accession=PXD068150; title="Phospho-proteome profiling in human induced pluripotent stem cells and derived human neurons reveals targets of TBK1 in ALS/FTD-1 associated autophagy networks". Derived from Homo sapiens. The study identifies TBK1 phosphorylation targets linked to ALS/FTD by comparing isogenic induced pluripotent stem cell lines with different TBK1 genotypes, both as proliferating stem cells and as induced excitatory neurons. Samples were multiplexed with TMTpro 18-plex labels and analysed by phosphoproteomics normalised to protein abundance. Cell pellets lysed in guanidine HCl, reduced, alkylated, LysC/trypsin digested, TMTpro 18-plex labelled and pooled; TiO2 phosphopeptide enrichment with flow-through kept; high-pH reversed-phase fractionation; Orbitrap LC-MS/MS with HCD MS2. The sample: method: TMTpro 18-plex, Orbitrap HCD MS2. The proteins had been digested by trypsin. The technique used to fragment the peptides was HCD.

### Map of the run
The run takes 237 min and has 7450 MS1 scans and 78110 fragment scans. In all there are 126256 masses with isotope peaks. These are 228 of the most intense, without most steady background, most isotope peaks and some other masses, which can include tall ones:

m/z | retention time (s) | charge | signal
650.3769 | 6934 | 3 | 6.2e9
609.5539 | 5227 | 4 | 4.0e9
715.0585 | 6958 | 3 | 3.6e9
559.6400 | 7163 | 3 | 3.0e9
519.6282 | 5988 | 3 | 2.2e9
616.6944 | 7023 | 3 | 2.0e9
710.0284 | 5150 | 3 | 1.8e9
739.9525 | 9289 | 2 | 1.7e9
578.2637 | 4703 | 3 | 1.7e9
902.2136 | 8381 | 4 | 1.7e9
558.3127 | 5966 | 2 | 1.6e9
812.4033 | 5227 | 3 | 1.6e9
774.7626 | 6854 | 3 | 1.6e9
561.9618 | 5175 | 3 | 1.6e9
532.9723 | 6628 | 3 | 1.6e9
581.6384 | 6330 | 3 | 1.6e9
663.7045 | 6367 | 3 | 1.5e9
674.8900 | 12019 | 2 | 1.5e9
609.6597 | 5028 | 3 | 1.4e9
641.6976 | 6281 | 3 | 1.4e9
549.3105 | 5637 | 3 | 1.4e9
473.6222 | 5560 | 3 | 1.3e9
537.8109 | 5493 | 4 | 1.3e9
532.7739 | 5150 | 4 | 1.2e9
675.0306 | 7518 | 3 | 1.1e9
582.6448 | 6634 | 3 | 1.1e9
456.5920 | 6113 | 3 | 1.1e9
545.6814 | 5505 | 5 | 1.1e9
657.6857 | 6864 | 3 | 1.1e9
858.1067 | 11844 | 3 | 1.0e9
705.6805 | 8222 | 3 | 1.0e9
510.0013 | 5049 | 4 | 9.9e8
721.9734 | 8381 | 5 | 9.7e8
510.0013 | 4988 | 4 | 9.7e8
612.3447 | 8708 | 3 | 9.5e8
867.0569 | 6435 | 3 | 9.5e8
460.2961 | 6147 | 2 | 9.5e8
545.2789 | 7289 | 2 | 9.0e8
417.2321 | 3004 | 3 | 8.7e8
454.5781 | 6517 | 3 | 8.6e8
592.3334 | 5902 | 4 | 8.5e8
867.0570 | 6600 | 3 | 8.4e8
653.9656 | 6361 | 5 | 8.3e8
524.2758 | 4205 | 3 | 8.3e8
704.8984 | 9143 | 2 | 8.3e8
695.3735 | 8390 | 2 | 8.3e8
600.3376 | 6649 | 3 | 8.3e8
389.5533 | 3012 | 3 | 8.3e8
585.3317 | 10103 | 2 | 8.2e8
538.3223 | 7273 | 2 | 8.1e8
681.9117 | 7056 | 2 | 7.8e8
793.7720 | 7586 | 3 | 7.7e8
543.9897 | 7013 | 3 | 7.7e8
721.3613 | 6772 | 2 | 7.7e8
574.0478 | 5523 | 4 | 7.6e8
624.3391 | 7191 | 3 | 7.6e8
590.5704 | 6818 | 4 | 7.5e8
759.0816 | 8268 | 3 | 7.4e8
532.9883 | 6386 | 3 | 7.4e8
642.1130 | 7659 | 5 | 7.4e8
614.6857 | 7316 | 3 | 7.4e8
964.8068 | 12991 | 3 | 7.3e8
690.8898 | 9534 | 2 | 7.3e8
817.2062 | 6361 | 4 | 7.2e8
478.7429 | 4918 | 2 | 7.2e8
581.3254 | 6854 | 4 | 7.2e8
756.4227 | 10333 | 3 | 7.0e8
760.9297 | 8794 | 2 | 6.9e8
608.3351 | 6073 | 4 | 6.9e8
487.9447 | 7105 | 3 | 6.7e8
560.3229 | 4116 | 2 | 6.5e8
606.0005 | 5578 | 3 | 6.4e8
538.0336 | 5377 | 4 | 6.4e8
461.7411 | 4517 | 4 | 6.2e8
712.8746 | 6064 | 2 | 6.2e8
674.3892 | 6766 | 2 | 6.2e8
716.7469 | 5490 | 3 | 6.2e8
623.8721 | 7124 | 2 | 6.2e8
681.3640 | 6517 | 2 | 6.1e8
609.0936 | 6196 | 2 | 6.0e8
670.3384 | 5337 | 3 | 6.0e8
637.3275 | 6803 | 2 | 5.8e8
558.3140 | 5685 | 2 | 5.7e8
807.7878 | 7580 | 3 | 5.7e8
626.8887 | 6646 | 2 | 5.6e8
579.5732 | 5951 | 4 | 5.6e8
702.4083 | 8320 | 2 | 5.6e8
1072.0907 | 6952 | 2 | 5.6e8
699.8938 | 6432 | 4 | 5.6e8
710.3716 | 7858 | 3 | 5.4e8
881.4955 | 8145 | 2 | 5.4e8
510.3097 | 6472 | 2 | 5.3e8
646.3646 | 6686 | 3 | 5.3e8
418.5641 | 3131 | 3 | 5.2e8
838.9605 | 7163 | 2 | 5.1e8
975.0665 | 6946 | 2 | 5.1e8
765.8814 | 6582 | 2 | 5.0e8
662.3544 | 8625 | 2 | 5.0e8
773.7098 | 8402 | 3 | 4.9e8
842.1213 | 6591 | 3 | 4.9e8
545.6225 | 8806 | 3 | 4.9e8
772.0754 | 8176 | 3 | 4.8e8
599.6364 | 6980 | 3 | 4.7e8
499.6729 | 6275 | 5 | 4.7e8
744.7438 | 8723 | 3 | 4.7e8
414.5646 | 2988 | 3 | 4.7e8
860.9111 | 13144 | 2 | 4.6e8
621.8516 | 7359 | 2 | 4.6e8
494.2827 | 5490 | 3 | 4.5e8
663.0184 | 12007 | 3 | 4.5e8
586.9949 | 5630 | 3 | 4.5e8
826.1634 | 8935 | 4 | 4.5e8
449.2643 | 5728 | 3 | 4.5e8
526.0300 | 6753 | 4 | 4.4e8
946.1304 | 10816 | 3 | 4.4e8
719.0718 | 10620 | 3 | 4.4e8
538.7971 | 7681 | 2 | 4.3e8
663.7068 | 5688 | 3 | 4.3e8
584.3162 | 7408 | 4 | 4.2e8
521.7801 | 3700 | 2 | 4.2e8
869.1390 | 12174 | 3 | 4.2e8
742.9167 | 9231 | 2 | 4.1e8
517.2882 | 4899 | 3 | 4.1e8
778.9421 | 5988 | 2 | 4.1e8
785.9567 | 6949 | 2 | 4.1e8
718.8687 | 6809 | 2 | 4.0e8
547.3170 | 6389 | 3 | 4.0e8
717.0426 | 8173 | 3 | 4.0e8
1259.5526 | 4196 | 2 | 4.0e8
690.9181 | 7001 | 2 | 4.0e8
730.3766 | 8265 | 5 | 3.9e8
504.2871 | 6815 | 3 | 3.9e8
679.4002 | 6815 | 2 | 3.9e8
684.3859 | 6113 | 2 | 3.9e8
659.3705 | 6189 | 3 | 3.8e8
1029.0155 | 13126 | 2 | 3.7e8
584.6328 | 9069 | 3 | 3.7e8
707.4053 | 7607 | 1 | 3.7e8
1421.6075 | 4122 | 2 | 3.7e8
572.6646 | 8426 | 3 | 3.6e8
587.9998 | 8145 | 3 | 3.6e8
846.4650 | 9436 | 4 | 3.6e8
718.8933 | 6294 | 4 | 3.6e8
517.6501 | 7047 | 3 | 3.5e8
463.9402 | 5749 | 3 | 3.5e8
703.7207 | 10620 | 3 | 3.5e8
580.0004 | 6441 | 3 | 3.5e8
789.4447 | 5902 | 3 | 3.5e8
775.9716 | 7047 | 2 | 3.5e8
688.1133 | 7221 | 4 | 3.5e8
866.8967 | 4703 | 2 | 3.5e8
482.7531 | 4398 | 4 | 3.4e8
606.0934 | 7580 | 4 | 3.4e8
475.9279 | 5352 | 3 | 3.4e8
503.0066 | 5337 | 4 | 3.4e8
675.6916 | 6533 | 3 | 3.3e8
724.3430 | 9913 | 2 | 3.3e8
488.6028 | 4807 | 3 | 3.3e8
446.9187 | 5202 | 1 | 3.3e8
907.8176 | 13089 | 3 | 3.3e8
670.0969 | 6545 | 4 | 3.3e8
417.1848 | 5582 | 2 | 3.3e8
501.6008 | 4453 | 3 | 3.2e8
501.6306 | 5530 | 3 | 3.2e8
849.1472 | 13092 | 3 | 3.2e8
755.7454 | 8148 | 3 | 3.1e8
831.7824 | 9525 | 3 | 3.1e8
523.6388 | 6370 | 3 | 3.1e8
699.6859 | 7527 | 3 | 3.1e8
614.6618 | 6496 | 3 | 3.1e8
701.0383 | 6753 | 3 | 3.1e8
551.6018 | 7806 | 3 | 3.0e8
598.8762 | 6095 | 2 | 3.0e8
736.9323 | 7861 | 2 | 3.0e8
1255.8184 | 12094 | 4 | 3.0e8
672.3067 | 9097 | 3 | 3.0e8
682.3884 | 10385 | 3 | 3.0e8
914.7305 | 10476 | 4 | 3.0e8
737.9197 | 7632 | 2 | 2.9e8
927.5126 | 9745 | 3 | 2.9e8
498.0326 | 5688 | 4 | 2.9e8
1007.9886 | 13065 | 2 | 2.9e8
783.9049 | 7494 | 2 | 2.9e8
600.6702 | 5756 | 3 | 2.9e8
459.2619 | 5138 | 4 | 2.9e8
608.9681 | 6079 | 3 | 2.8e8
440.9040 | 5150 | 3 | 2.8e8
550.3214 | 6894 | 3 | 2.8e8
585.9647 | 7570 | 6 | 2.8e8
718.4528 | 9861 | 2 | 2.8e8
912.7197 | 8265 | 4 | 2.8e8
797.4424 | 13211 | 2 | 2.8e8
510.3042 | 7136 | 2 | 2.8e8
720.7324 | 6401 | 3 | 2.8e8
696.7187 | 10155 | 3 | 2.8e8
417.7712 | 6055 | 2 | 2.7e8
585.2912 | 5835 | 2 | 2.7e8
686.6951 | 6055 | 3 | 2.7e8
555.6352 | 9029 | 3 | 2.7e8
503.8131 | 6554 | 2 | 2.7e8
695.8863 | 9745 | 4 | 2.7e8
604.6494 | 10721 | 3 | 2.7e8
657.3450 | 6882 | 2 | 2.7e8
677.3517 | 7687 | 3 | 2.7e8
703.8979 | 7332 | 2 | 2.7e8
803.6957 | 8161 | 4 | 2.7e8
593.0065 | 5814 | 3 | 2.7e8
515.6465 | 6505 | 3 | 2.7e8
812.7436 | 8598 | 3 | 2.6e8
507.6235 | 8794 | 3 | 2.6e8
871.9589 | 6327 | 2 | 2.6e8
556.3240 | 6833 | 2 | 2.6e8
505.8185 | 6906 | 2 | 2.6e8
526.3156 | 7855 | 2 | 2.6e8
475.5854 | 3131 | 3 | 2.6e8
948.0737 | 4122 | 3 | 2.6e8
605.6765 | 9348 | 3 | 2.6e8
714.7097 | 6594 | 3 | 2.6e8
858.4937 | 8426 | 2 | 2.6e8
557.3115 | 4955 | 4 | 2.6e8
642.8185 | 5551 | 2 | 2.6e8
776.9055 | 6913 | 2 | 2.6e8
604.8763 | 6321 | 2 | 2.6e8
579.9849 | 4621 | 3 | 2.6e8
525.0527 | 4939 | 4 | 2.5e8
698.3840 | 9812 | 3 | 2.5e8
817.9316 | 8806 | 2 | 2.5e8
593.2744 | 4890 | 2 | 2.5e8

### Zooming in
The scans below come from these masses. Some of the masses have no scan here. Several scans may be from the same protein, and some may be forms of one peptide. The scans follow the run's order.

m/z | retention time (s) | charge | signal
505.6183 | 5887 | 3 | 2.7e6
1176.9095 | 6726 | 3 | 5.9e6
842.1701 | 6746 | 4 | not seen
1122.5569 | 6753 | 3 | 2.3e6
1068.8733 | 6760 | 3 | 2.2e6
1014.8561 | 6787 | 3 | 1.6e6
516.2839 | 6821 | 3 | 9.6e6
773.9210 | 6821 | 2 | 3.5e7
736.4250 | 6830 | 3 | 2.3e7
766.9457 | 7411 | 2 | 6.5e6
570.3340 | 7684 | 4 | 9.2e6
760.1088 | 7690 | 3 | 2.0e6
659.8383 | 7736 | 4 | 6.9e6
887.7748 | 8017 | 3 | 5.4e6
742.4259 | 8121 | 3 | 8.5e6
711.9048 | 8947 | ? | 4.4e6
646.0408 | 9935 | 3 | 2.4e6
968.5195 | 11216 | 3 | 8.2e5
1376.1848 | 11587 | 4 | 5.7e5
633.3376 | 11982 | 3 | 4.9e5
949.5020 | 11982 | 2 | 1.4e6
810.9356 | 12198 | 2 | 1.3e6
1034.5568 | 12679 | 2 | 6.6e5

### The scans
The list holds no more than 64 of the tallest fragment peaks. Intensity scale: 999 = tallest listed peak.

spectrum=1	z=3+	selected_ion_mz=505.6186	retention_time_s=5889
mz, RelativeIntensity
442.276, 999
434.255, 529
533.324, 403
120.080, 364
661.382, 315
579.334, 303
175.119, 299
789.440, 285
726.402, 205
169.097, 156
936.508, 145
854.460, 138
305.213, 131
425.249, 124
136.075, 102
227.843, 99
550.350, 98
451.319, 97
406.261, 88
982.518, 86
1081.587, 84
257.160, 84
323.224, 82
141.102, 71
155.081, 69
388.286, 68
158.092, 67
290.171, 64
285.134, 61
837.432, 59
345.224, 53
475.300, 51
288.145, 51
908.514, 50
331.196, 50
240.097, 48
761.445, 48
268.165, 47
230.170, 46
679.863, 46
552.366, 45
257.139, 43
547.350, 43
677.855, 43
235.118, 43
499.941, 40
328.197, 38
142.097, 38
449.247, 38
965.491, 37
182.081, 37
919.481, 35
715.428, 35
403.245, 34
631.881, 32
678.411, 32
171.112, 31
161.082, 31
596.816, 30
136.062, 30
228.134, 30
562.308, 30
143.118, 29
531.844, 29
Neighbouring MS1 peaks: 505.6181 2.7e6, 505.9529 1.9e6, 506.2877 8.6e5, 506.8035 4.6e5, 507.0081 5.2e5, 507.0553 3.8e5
Candidate sequences:
  [TMTpro]-EVQQFHPAVR: confident
Marked peaks:
* 120.080 = imm(F)
* 141.102 = internal PA-CO
* 143.118 = internal AV-CO
* 158.092 = y_1-NH3
* 169.097 = internal PA
* 171.112 = internal AV
* 175.119 = y_1
* 228.134 = internal VQ
* 235.118 = internal HP
* 257.139 = internal FH-CO
* 257.160 = y_2-NH3
* 268.165 = internal PAV
* 285.134 = internal FH
* 290.171 = y_5++
* 305.213 = tag ion
* 328.197 = y_3-NH3
* 345.224 = y_3
* 406.261 = a_1
* 425.249 = y_4-NH3
* 434.255 = b_1
* 442.276 = y_4
* 499.941 = p-NH3+++
* 533.324 = b_2
* 562.308 = y_5-NH3
* 579.334 = y_5
* 661.382 = b_3
* 726.402 = y_6
* 761.445 = a_4
* 789.440 = b_4
* 837.432 = y_7-NH3
* 854.460 = y_7
* 908.514 = a_5
* 919.481 = b_5-NH3
* 936.508 = b_5
* 965.491 = y_8-NH3
* 982.518 = y_8
* 1081.587 = y_9

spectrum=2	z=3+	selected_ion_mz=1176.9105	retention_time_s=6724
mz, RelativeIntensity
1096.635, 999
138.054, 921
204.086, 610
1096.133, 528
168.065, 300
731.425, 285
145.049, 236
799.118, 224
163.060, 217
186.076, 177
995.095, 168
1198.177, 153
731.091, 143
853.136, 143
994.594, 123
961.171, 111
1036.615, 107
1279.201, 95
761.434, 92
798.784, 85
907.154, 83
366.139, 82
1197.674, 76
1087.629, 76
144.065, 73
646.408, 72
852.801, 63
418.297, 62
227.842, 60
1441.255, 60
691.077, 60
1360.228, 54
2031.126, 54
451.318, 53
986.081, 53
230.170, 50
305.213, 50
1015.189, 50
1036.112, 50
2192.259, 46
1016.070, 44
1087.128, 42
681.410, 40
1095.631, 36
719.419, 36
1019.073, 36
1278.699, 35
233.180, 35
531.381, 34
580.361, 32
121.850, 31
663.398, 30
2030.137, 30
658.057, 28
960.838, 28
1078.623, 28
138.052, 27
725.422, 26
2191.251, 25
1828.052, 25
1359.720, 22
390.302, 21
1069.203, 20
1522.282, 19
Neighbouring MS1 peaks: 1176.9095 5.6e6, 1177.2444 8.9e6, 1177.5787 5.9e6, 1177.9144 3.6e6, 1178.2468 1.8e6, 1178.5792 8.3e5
Candidate sequences: unknown

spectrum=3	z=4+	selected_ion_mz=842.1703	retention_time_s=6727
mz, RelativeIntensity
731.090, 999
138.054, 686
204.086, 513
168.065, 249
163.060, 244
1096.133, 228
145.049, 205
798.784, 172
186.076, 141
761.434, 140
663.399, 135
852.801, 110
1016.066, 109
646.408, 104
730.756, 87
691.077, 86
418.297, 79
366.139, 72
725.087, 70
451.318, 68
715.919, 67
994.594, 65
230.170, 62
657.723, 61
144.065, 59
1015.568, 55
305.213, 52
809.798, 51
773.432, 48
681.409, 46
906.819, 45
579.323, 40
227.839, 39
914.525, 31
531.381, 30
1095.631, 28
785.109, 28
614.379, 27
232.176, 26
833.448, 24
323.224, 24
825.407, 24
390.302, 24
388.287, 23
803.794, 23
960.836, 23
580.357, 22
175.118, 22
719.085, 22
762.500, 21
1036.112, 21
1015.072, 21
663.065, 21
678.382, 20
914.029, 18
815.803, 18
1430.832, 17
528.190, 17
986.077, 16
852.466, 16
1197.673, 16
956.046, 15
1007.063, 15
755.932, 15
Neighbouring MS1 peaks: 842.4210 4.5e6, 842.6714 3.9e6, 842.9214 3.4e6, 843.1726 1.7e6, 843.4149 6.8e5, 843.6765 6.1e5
Candidate sequences:
  [TMTpro]-LIDNN[Glycan:HexNAc2Hex6]K[TMTpro]TEK[TMTpro]: probable
Marked peaks:
* 138.054 = ox HexNAc fragment
* 144.065 = ox HexNAc fragment
* 168.065 = ox HexNAc-2H2O
* 186.076 = ox HexNAc-H2O
* 204.086 = ox HexNAc
* 305.213 = tag ion
* 366.139 = ox HexHexNAc
* 390.302 = a_1
* 418.297 = b_1
* 451.318 = y_1
* 528.190 = ox Hex2HexNAc
* 531.381 = b_2
* 580.357 = y_2
* 614.379 = y_5++
* 646.408 = b_3
* 663.065 = Y0+++
* 663.399 = y_3-H2O
* 681.409 = y_3
* 730.756 = Y1+++
* 852.466 = Y3+++
* 1095.631 = Y1++

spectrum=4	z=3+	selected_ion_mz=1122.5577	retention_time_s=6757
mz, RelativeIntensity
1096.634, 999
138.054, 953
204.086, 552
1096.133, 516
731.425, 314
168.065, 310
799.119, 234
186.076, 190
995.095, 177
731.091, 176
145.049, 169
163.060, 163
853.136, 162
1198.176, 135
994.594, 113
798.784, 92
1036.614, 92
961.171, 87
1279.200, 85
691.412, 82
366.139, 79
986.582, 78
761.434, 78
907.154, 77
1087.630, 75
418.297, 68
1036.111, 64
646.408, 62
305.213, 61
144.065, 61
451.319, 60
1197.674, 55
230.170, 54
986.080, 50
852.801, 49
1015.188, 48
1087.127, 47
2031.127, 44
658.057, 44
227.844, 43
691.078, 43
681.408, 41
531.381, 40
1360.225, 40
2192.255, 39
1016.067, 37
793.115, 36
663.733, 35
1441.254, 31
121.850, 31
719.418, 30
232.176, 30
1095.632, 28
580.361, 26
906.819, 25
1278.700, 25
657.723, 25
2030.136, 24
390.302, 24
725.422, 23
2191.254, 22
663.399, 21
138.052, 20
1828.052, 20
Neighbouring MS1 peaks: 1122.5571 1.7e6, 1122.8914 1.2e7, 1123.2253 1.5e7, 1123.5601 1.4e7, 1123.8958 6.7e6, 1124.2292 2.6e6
Candidate sequences: no reliable match

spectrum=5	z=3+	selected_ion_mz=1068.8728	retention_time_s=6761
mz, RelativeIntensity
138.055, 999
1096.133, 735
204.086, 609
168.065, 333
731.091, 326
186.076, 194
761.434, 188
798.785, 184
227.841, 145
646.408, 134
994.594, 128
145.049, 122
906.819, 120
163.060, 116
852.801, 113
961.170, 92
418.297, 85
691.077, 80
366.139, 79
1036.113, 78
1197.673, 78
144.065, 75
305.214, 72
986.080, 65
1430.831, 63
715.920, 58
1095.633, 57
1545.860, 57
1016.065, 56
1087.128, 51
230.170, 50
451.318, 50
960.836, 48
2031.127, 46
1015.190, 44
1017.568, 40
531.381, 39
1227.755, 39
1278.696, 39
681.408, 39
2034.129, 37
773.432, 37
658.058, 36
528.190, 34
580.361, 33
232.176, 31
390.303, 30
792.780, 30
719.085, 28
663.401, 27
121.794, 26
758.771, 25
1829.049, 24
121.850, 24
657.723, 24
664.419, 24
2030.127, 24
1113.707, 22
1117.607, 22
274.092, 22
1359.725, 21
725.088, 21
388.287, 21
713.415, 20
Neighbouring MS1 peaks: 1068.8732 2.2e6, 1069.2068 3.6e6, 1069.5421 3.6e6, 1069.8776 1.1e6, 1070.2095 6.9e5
Candidate sequences: no reliable match

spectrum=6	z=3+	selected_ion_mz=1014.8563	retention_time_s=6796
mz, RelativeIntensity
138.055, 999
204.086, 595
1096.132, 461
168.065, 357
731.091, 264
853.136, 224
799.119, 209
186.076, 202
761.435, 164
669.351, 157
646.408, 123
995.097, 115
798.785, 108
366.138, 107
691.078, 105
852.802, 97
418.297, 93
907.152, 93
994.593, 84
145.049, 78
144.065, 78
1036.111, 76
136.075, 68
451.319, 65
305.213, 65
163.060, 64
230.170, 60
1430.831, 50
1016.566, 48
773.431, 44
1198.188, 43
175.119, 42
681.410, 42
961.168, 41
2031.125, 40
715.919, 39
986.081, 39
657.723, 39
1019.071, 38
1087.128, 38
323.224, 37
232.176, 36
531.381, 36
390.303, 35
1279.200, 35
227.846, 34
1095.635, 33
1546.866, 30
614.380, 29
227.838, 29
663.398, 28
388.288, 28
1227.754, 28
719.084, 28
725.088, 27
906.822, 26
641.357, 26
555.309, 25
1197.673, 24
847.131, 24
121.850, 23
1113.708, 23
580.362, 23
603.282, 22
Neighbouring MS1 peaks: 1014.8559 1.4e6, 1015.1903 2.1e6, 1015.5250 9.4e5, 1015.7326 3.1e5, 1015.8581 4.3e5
Candidate sequences: no confident match

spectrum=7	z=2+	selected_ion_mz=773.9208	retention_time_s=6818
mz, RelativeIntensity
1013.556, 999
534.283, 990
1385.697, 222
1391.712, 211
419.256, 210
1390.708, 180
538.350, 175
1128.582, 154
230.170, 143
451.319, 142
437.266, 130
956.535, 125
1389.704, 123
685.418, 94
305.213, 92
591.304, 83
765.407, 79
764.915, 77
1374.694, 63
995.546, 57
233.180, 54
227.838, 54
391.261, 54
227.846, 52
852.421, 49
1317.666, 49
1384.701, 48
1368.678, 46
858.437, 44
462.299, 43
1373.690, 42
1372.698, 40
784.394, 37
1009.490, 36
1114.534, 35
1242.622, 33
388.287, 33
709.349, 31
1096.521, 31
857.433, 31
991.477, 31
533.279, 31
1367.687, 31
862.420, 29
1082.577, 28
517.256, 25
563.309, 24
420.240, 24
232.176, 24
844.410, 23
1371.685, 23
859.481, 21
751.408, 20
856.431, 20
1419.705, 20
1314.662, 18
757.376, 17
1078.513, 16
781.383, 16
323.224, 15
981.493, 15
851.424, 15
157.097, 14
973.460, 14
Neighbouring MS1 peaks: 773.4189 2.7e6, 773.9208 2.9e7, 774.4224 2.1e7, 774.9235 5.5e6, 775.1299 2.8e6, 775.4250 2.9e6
Candidate sequences:
  [TMTpro]-NN[Deamidated]GPSSFSK[TMTpro]: confident
Marked peaks:
* 305.213 = tag ion
* 391.261 = a_1
* 419.256 = b_1
* 451.319 = y_1
* 517.256 = b_2-NH3
* 534.283 = b_2
* 538.350 = y_2
* 563.309 = a_3
* 591.304 = b_3
* 685.418 = y_3
* 757.376 = b_5-H2O
* 764.915 = p-H2O++
* 765.407 = p-NH3++
* 844.410 = b_6-H2O
* 859.481 = y_5
* 862.420 = b_6
* 956.535 = y_6
* 981.493 = a_7
* 991.477 = b_7-H2O
* 995.546 = y_7-H2O
* 1009.490 = b_7
* 1013.556 = y_7
* 1078.513 = b_8-H2O
* 1096.521 = b_8
* 1128.582 = y_8

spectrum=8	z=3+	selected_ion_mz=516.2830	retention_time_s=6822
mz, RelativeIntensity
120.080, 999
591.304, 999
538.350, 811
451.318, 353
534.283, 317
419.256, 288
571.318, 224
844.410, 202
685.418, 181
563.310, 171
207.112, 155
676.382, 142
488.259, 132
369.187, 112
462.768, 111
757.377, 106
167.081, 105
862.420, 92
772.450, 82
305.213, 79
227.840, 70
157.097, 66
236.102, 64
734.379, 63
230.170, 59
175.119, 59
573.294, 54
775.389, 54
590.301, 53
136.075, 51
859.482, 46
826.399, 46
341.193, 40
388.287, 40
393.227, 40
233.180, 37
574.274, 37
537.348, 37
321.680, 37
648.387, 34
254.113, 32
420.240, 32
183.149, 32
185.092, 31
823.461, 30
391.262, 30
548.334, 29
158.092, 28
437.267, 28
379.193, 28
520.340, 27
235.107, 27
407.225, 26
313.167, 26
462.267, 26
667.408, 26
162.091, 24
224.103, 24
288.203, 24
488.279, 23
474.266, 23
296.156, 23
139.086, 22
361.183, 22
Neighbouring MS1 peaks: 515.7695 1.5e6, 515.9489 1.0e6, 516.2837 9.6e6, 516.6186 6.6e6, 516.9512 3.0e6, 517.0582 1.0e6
The same neutral mass as scan 7, at another charge and at about the same time. The peaks in common include that scan's b_1, b_2, b_3, b_6, y_1, y_2, y_3 and y_5.
Candidate sequences:
  [TMTpro]-NN[Deamidated]GPSSFSK[TMTpro]: probable
  [TMTpro]-N[Deamidated]NGPSSFSK[TMTpro]: unlikely
Marked peaks, taking the likeliest candidate:
* 120.080 = imm(F)
* 157.097 = internal PS-CO
* 167.081 = internal PS-H2O
* 185.092 = internal PS
* 207.112 = internal SF-CO
* 235.107 = internal SF
* 305.213 = tag ion
* 391.262 = a_1
* 419.256 = b_1
* 451.318 = y_1
* 520.340 = y_2-H2O
* 534.283 = b_2
* 538.350 = y_2
* 563.310 = a_3
* 573.294 = b_3-H2O
* 574.274 = b_3-NH3
* 591.304 = b_3
* 667.408 = y_3-H2O
* 685.418 = y_3
* 757.377 = b_5-H2O
* 772.450 = y_4
* 775.389 = b_5
* 844.410 = b_6-H2O
* 859.482 = y_5
* 862.420 = b_6

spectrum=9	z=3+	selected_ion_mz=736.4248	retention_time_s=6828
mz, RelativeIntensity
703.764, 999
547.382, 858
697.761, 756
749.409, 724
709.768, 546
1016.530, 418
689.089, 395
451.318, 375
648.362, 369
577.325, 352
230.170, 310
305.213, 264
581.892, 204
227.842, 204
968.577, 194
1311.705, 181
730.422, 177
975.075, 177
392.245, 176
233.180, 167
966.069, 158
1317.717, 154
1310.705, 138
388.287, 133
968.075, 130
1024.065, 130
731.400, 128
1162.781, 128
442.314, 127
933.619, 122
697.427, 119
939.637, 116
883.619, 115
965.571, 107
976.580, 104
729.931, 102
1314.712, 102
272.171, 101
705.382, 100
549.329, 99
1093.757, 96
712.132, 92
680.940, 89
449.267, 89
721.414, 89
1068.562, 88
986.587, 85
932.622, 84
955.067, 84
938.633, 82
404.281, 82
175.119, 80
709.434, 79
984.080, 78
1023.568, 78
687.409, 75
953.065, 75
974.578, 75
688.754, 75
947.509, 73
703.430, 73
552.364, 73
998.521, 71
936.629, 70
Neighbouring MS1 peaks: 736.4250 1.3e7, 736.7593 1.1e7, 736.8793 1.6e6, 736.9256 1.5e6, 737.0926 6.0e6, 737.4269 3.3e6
Candidate sequences: not identified

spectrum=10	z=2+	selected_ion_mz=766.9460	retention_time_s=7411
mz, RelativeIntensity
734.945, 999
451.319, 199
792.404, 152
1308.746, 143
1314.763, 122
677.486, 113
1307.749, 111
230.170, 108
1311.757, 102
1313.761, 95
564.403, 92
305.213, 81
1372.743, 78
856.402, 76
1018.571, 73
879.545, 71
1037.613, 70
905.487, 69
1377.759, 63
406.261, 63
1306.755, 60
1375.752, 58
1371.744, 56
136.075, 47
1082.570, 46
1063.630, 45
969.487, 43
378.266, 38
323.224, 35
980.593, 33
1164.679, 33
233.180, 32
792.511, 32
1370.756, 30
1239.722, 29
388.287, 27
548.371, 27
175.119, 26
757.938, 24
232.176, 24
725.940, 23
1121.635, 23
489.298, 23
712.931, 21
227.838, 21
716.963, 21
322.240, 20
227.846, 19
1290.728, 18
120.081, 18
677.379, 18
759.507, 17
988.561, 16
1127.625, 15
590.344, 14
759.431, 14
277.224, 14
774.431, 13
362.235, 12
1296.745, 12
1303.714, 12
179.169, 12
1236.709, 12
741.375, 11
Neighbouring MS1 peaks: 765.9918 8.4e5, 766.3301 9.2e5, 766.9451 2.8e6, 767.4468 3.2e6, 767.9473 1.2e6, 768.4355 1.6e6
Candidate sequences:
  [TMTpro]-TM[Oxidation]TSDILK[TMTpro]: confident
Marked peaks:
* 305.213 = tag ion
* 378.266 = a_1
* 406.261 = b_1
* 451.319 = y_1
* 489.298 = b_2-CH4SO
* 564.403 = y_2
* 590.344 = b_3-CH4SO
* 677.379 = b_4-CH4SO
* 677.486 = y_3
* 734.945 = p-CH4SO++
* 741.375 = b_4
* 757.938 = p-H2O++
* 792.404 = b_5-CH4SO
* 792.511 = y_4
* 856.402 = b_5
* 879.545 = y_5
* 905.487 = b_6-CH4SO
* 969.487 = b_6
* 980.593 = y_6
* 1018.571 = b_7-CH4SO
* 1063.630 = y_7-CH4SO
* 1082.570 = b_7
* 1127.625 = y_7

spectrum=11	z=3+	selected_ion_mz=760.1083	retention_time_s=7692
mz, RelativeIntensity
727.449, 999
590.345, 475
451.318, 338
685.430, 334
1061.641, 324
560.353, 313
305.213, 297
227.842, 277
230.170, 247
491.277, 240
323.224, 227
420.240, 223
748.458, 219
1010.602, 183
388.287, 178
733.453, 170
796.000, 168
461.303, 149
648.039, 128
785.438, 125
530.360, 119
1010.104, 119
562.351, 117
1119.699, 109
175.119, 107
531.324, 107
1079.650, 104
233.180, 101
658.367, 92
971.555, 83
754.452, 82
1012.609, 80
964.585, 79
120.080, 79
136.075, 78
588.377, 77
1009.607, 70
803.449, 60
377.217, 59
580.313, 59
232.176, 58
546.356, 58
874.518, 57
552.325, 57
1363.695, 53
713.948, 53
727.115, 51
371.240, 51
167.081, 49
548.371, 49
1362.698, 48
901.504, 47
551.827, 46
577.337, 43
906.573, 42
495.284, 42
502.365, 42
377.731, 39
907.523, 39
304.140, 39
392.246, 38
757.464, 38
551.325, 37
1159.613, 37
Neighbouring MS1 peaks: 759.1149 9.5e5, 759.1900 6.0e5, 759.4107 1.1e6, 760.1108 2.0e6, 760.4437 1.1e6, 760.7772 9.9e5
Candidate sequences:
  [TMTpro]-DAVPK[TMTpro]PPLS[Phospho]PHK[TMTpro]: confident
Marked peaks:
* 305.213 = tag ion
* 377.731 = y_4-H3PO4++
* 392.246 = a_1
* 420.240 = b_1
* 451.318 = y_1
* 491.277 = b_2
* 502.365 = internal PK[TMTpro]-CO
* 530.360 = internal PK[TMTpro]
* 531.324 = y_7-H3PO4++
* 560.353 = b_5++
* 562.351 = a_3
* 580.313 = y_7++
* 588.377 = y_2
* 590.345 = b_3
* 685.430 = y_3
* 713.948 = b_8++
* 727.449 = p-H3PO4+++
* 748.458 = b_9-H3PO4++
* 754.452 = y_4-H3PO4
* 796.000 = y_9-H3PO4++
* 964.585 = y_6-H3PO4
* 1061.641 = y_7-H3PO4
* 1119.699 = b_5
* 1159.613 = y_7

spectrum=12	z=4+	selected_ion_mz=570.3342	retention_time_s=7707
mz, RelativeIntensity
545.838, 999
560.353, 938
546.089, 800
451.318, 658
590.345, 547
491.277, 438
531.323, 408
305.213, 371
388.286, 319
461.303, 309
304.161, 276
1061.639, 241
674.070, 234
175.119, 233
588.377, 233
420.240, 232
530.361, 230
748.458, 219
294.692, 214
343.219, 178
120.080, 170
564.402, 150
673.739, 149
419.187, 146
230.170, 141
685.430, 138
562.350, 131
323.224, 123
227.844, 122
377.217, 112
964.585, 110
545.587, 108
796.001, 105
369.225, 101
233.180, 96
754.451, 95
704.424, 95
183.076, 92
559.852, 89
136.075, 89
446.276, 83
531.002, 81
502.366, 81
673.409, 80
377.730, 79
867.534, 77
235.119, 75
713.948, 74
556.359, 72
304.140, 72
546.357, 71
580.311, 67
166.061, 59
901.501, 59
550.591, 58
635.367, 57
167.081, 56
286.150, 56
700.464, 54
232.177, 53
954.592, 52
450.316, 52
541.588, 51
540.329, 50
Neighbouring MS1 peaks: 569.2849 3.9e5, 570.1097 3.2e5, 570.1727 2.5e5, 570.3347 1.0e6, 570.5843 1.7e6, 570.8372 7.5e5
Same neutral mass as scan 11, at another charge and at about the same time. Recurring here: that scan's b_2, b_3, b_5++, b_8++, y_1, y_2, y_3 and y_7++.
Candidate sequences:
  [TMTpro]-DAVPK[TMTpro]PPLS[Phospho]PHK[TMTpro]: confident
Marked peaks:
* 235.119 = internal PH
* 294.692 = y_2++
* 305.213 = tag ion
* 343.219 = y_3++
* 377.730 = y_4-H3PO4++
* 420.240 = b_1
* 451.318 = y_1
* 491.277 = b_2
* 502.366 = internal PK[TMTpro]-CO
* 530.361 = internal PK[TMTpro]
* 531.323 = y_7-H3PO4++
* 545.838 = p-H3PO4++++
* 546.089 = p-H3PO4++++ iso1
* 560.353 = b_5++
* 562.350 = a_3
* 580.311 = y_7++
* 588.377 = y_2
* 590.345 = b_3
* 685.430 = y_3
* 700.464 = internal AVPK[TMTpro]
* 713.948 = b_8++
* 748.458 = b_9-H3PO4++
* 754.451 = y_4-H3PO4
* 796.001 = y_9-H3PO4++
* 867.534 = y_5-H3PO4
* 964.585 = y_6-H3PO4
* 1061.639 = y_7-H3PO4

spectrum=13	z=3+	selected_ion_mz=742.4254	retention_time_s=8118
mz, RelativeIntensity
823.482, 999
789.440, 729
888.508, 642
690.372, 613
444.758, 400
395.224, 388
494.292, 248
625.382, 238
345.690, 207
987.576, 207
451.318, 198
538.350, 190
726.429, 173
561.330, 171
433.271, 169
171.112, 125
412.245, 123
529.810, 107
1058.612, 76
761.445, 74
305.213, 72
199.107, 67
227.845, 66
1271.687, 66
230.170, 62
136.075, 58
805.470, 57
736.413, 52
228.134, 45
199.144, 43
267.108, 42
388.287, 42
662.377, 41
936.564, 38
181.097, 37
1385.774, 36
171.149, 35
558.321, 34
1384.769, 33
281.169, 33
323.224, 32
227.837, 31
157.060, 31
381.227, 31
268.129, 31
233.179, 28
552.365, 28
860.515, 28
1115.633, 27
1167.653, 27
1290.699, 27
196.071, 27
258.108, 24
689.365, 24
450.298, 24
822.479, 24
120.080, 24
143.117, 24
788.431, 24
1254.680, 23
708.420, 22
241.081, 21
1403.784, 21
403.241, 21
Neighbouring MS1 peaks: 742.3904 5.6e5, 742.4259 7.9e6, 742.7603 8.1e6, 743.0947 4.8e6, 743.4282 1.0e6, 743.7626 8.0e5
Candidate sequences:
  [TMTpro]-QQEVVVAGSSLPTSSK[TMTpro]: confident
Marked peaks:
* 143.117 = internal VA-CO
* 171.112 = internal VA
* 171.149 = internal VV-CO
* 181.097 = internal PT-H2O
* 199.107 = internal PT
* 199.144 = internal VV
* 228.134 = internal VAG
* 258.108 = internal QE
* 305.213 = tag ion
* 403.241 = y_5-H2O++
* 412.245 = y_5++
* 433.271 = b_1
* 451.318 = y_1
* 538.350 = y_2
* 561.330 = b_2
* 625.382 = y_3
* 662.377 = a_3
* 690.372 = b_3
* 708.420 = y_4-H2O
* 726.429 = y_4
* 736.413 = p-H2O+++
* 761.445 = a_4
* 789.440 = b_4
* 805.470 = y_5-H2O
* 823.482 = y_5
* 860.515 = a_5
* 888.508 = b_5
* 936.564 = y_6
* 987.576 = b_6
* 1058.612 = b_7
* 1115.633 = b_8
* 1167.653 = y_9
* 1271.687 = b_10-H2O
* 1384.769 = b_11-H2O
* 1385.774 = b_11-H2O iso1

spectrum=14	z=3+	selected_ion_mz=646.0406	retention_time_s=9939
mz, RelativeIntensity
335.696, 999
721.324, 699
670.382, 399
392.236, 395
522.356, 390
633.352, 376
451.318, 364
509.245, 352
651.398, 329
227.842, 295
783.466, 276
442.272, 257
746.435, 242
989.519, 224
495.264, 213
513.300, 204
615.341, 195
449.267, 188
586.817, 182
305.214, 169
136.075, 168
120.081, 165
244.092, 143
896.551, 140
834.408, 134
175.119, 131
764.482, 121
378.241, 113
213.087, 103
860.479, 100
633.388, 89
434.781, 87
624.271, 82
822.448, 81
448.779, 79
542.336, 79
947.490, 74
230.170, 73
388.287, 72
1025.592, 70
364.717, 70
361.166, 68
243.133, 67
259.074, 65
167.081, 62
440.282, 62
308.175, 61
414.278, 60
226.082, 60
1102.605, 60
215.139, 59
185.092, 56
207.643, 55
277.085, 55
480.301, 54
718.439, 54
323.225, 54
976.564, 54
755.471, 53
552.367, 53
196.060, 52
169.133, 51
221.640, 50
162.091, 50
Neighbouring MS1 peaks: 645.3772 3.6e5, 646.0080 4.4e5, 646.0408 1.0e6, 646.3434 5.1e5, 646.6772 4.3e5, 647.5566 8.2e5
Candidate sequences:
  [TMTpro]-HLDLIEM[Oxidation]LEAK[TMTpro]: confident
Marked peaks:
* 215.139 = internal IE-CO
* 221.640 = b_1++
* 243.133 = internal IE
* 259.074 = internal EM[Oxidation]-H2O
* 277.085 = internal EM[Oxidation]
* 305.214 = tag ion
* 335.696 = b_3++
* 392.236 = b_4++
* 414.278 = a_1
* 442.272 = b_1
* 448.779 = b_5++
* 451.318 = y_1
* 513.300 = b_6++
* 522.356 = y_2
* 586.817 = b_7++
* 633.388 = y_3-H2O
* 651.398 = y_3
* 670.382 = b_3
* 755.471 = a_4
* 764.482 = y_4
* 783.466 = b_4
* 896.551 = b_5
* 976.564 = y_6-CH4SO
* 1025.592 = b_6

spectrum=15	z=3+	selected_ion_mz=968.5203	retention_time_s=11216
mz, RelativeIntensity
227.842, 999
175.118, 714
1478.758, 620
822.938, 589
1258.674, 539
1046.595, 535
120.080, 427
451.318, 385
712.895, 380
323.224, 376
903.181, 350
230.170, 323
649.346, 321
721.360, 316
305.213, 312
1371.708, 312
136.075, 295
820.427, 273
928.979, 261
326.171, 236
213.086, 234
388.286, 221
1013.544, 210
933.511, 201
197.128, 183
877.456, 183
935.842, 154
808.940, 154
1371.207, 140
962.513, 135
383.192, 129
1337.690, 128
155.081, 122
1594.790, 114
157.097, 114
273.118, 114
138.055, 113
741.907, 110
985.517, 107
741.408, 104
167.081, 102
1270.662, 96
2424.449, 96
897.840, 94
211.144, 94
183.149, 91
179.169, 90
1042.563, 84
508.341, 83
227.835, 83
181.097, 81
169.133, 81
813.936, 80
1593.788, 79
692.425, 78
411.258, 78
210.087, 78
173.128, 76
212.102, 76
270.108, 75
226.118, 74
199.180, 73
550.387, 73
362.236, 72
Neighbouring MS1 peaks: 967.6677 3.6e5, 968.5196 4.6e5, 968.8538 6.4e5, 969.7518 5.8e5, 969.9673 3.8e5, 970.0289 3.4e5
Candidate sequences:
  [TMTpro]-GATDIDK[TMTpro]N[Deamidated]GYPDLIVGAFGVDR via the M+1 peak: probable
Marked peaks:
* 120.080 = imm(F)
* 136.075 = imm(Y)
* 157.097 = internal VG
* 175.118 = y_1
* 213.086 = internal PD
* 273.118 = y_2-NH3
* 305.213 = tag ion
* 326.171 = internal PDL
* 362.236 = b_1
* 649.346 = b_4
* 712.895 = b_8++
* 721.360 = y_7
* 741.408 = b_9++
* 741.907 = b_9++ iso1
* 813.936 = b_10-H2O++
* 820.427 = y_8
* 822.938 = b_10++
* 877.456 = b_6
* 928.979 = b_12++
* 933.511 = y_9
* 962.513 = p-NH3+++
* 985.517 = b_13++
* 1013.544 = y_16++
* 1046.595 = y_10
* 1258.674 = y_12
* 1478.758 = y_14
* 1593.788 = y_15
* 1594.790 = y_15 iso1

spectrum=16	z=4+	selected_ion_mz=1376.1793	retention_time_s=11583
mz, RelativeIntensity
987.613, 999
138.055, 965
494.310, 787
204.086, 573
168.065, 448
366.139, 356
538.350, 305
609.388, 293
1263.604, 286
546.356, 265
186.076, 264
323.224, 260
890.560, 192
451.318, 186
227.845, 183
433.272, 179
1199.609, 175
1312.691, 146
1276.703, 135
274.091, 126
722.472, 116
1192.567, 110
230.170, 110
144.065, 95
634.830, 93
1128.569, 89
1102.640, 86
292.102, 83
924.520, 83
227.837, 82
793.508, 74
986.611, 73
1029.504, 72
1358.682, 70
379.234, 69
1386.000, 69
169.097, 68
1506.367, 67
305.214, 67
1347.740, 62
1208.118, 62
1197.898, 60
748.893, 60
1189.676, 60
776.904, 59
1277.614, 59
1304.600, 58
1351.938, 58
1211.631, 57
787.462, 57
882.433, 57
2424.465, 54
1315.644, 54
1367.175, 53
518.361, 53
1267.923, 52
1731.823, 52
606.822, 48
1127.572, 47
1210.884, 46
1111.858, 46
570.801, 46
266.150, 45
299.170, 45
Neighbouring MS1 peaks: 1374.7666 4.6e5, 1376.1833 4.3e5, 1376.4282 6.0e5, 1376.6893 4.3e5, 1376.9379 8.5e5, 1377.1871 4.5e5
Candidate sequences: none found

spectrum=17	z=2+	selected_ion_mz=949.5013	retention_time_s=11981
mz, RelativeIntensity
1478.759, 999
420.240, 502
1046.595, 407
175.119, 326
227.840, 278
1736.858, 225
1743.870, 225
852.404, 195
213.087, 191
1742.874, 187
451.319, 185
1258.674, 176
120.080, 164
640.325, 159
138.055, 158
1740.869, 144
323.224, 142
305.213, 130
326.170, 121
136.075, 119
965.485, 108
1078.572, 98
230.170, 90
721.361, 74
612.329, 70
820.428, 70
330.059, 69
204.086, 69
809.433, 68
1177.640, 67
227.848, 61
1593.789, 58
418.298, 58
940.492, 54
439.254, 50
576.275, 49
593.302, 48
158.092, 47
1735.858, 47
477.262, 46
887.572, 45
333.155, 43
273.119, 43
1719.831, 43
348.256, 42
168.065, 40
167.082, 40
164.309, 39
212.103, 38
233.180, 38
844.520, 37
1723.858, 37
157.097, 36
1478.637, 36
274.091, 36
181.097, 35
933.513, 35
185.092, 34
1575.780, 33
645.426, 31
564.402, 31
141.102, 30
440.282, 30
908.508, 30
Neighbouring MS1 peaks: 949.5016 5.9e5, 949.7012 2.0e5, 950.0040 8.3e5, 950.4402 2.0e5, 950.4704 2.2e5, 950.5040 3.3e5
Candidate sequences:
  [TMTpro]-N[Deamidated]GYPDLIVGAFGVDR: confident
Marked peaks:
* 120.080 = imm(F)
* 136.075 = imm(Y)
* 157.097 = internal VG
* 158.092 = y_1-NH3
* 175.119 = y_1
* 185.092 = internal PD-CO
* 213.087 = internal PD
* 273.119 = y_2-NH3
* 305.213 = tag ion
* 326.170 = internal PDL
* 333.155 = internal GAFG
* 420.240 = b_1
* 439.254 = internal PDLI
* 477.262 = b_2
* 576.275 = y_5-NH3
* 593.302 = y_5
* 612.329 = a_3
* 640.325 = b_3
* 721.361 = y_7
* 820.428 = y_8
* 852.404 = b_5
* 933.513 = y_9
* 940.492 = p-H2O++
* 965.485 = b_6
* 1046.595 = y_10
* 1078.572 = b_7
* 1177.640 = b_8
* 1258.674 = y_12
* 1478.759 = y_14

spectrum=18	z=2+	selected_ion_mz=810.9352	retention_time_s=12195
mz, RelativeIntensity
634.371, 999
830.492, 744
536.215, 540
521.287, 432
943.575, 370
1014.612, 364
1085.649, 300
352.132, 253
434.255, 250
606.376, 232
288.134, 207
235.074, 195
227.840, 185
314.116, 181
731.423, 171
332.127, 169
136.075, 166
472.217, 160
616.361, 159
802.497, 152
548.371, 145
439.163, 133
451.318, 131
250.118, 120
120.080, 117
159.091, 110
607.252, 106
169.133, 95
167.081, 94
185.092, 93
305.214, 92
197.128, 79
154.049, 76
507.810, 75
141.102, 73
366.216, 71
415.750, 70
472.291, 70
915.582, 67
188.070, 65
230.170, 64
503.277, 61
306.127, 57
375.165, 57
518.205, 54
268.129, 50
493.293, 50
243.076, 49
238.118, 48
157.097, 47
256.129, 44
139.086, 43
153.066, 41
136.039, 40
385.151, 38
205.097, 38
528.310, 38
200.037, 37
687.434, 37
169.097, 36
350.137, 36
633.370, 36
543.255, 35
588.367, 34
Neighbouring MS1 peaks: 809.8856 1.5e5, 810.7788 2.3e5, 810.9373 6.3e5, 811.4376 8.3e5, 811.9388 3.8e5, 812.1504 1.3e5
Candidate sequences:
  [TMTpro]-ESLPVIAAPSM[Oxidation]W: confident
Marked peaks:
* 141.102 = internal AP-CO
* 157.097 = internal PS-CO
* 159.091 = imm(W)
* 167.081 = internal PS-H2O
* 169.097 = internal AP
* 169.133 = internal PV-CO
* 185.092 = internal PS
* 197.128 = internal PV
* 205.097 = y_1
* 235.074 = internal SM[Oxidation]
* 238.118 = internal APS-H2O
* 256.129 = internal APS
* 288.134 = y_2-CH4SO
* 305.214 = tag ion
* 314.116 = internal PSM[Oxidation]-H2O
* 332.127 = internal PSM[Oxidation]
* 352.132 = y_2
* 375.165 = y_3-CH4SO
* 434.255 = b_1
* 439.163 = y_3
* 472.217 = y_4-CH4SO
* 493.293 = a_2
* 503.277 = b_2-H2O
* 518.205 = y_4-H2O
* 521.287 = b_2
* 536.215 = y_4
* 543.255 = y_5-CH4SO
* 606.376 = a_3
* 607.252 = y_5
* 616.361 = b_3-H2O
* 634.371 = b_3
* 731.423 = b_4
* 802.497 = a_5
* 830.492 = b_5
* 915.582 = a_6
* 943.575 = b_6
* 1014.612 = b_7
* 1085.649 = b_8

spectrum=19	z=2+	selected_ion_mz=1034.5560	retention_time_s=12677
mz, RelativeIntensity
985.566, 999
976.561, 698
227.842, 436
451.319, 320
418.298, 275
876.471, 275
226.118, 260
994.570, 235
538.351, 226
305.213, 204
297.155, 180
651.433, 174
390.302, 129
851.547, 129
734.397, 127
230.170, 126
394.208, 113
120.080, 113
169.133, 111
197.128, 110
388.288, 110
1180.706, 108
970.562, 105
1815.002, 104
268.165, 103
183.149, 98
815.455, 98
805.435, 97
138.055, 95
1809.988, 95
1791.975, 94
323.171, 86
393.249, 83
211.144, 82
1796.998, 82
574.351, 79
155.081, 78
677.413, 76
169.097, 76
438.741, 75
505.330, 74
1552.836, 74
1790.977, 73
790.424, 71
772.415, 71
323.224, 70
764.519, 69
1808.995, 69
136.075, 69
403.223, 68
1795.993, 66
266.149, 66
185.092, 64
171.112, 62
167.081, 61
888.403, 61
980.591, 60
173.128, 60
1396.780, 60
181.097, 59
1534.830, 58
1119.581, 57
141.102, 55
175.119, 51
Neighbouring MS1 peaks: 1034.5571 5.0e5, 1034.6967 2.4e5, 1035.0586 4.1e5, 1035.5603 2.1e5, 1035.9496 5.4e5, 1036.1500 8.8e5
Candidate sequences:
  [TMTpro]-LSS[Phospho]TDSLESLLSK[TMTpro]: probable
Marked peaks:
* 305.213 = tag ion
* 390.302 = a_1
* 418.298 = b_1
* 451.319 = y_1
* 505.330 = b_2
* 538.351 = y_2
* 574.351 = b_3-H3PO4
* 651.433 = y_3
* 764.519 = y_4
* 790.424 = b_5-H3PO4
* 851.547 = y_5
* 888.403 = b_5
* 980.591 = y_6
* 985.566 = p-H3PO4++
* 1119.581 = b_8-H3PO4
* 1180.706 = y_8
* 1396.780 = y_10
* 1552.836 = y_12-H3PO4

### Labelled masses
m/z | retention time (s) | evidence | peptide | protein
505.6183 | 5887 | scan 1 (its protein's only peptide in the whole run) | [TMTpro]-EVQQFHPAVR | MCM3AP (rests on one peptide)
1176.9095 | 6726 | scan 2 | unknown | -
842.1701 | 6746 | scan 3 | [TMTpro]-LIDNN[Glycan:HexNAc2Hex6]K[TMTpro]TEK[TMTpro] | PSAP
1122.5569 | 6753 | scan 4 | unknown | -
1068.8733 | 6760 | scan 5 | unknown | -
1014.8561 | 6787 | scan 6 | unknown | -
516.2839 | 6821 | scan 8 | [TMTpro]-NN[Deamidated]GPSSFSK[TMTpro] (site uncertain) | ITGAV
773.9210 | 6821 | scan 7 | [TMTpro]-NN[Deamidated]GPSSFSK[TMTpro] | ITGAV
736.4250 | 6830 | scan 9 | unknown | -
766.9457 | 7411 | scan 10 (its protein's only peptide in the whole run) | [TMTpro]-TM[Oxidation]TSDILK[TMTpro] | MAD2L2 (rests on one peptide)
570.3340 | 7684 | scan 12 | [TMTpro]-DAVPK[TMTpro]PPLS[Phospho]PHK[TMTpro] | BEND5
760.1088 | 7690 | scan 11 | [TMTpro]-DAVPK[TMTpro]PPLS[Phospho]PHK[TMTpro] | BEND5
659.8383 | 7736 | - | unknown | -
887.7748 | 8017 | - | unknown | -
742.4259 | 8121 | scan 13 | [TMTpro]-QQEVVVAGSSLPTSSK[TMTpro] | ACBD3
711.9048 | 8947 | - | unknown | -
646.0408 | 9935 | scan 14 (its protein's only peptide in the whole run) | [TMTpro]-HLDLIEM[Oxidation]LEAK[TMTpro] | SMC5 (rests on one peptide)
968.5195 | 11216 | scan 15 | [TMTpro]-GATDIDK[TMTpro]N[Deamidated]GYPDLIVGAFGVDR via the M+1 peak | ITGAV
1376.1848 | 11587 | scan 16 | unknown | -
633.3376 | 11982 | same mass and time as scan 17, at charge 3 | [TMTpro]-N[Deamidated]GYPDLIVGAFGVDR | ITGAV
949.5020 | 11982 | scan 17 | [TMTpro]-N[Deamidated]GYPDLIVGAFGVDR | ITGAV
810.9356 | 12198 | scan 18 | [TMTpro]-ESLPVIAAPSM[Oxidation]W | ACBD3
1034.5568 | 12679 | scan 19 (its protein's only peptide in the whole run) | [TMTpro]-LSS[Phospho]TDSLESLLSK[TMTpro] | HBS1L (rests on one peptide)

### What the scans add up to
- Scans 7, 8, 15 and 17: 3 peptides of Integrin alpha-V (ITGAV, P06756). These scans cover residues 440-461 and 814-822 of its 1048 residues.
- Scans 13 and 18: 2 peptides of Golgi resident protein GCP60 (ACBD3, Q9H3P7). These scans cover residues 307-322 and 364-375 of its 528 residues.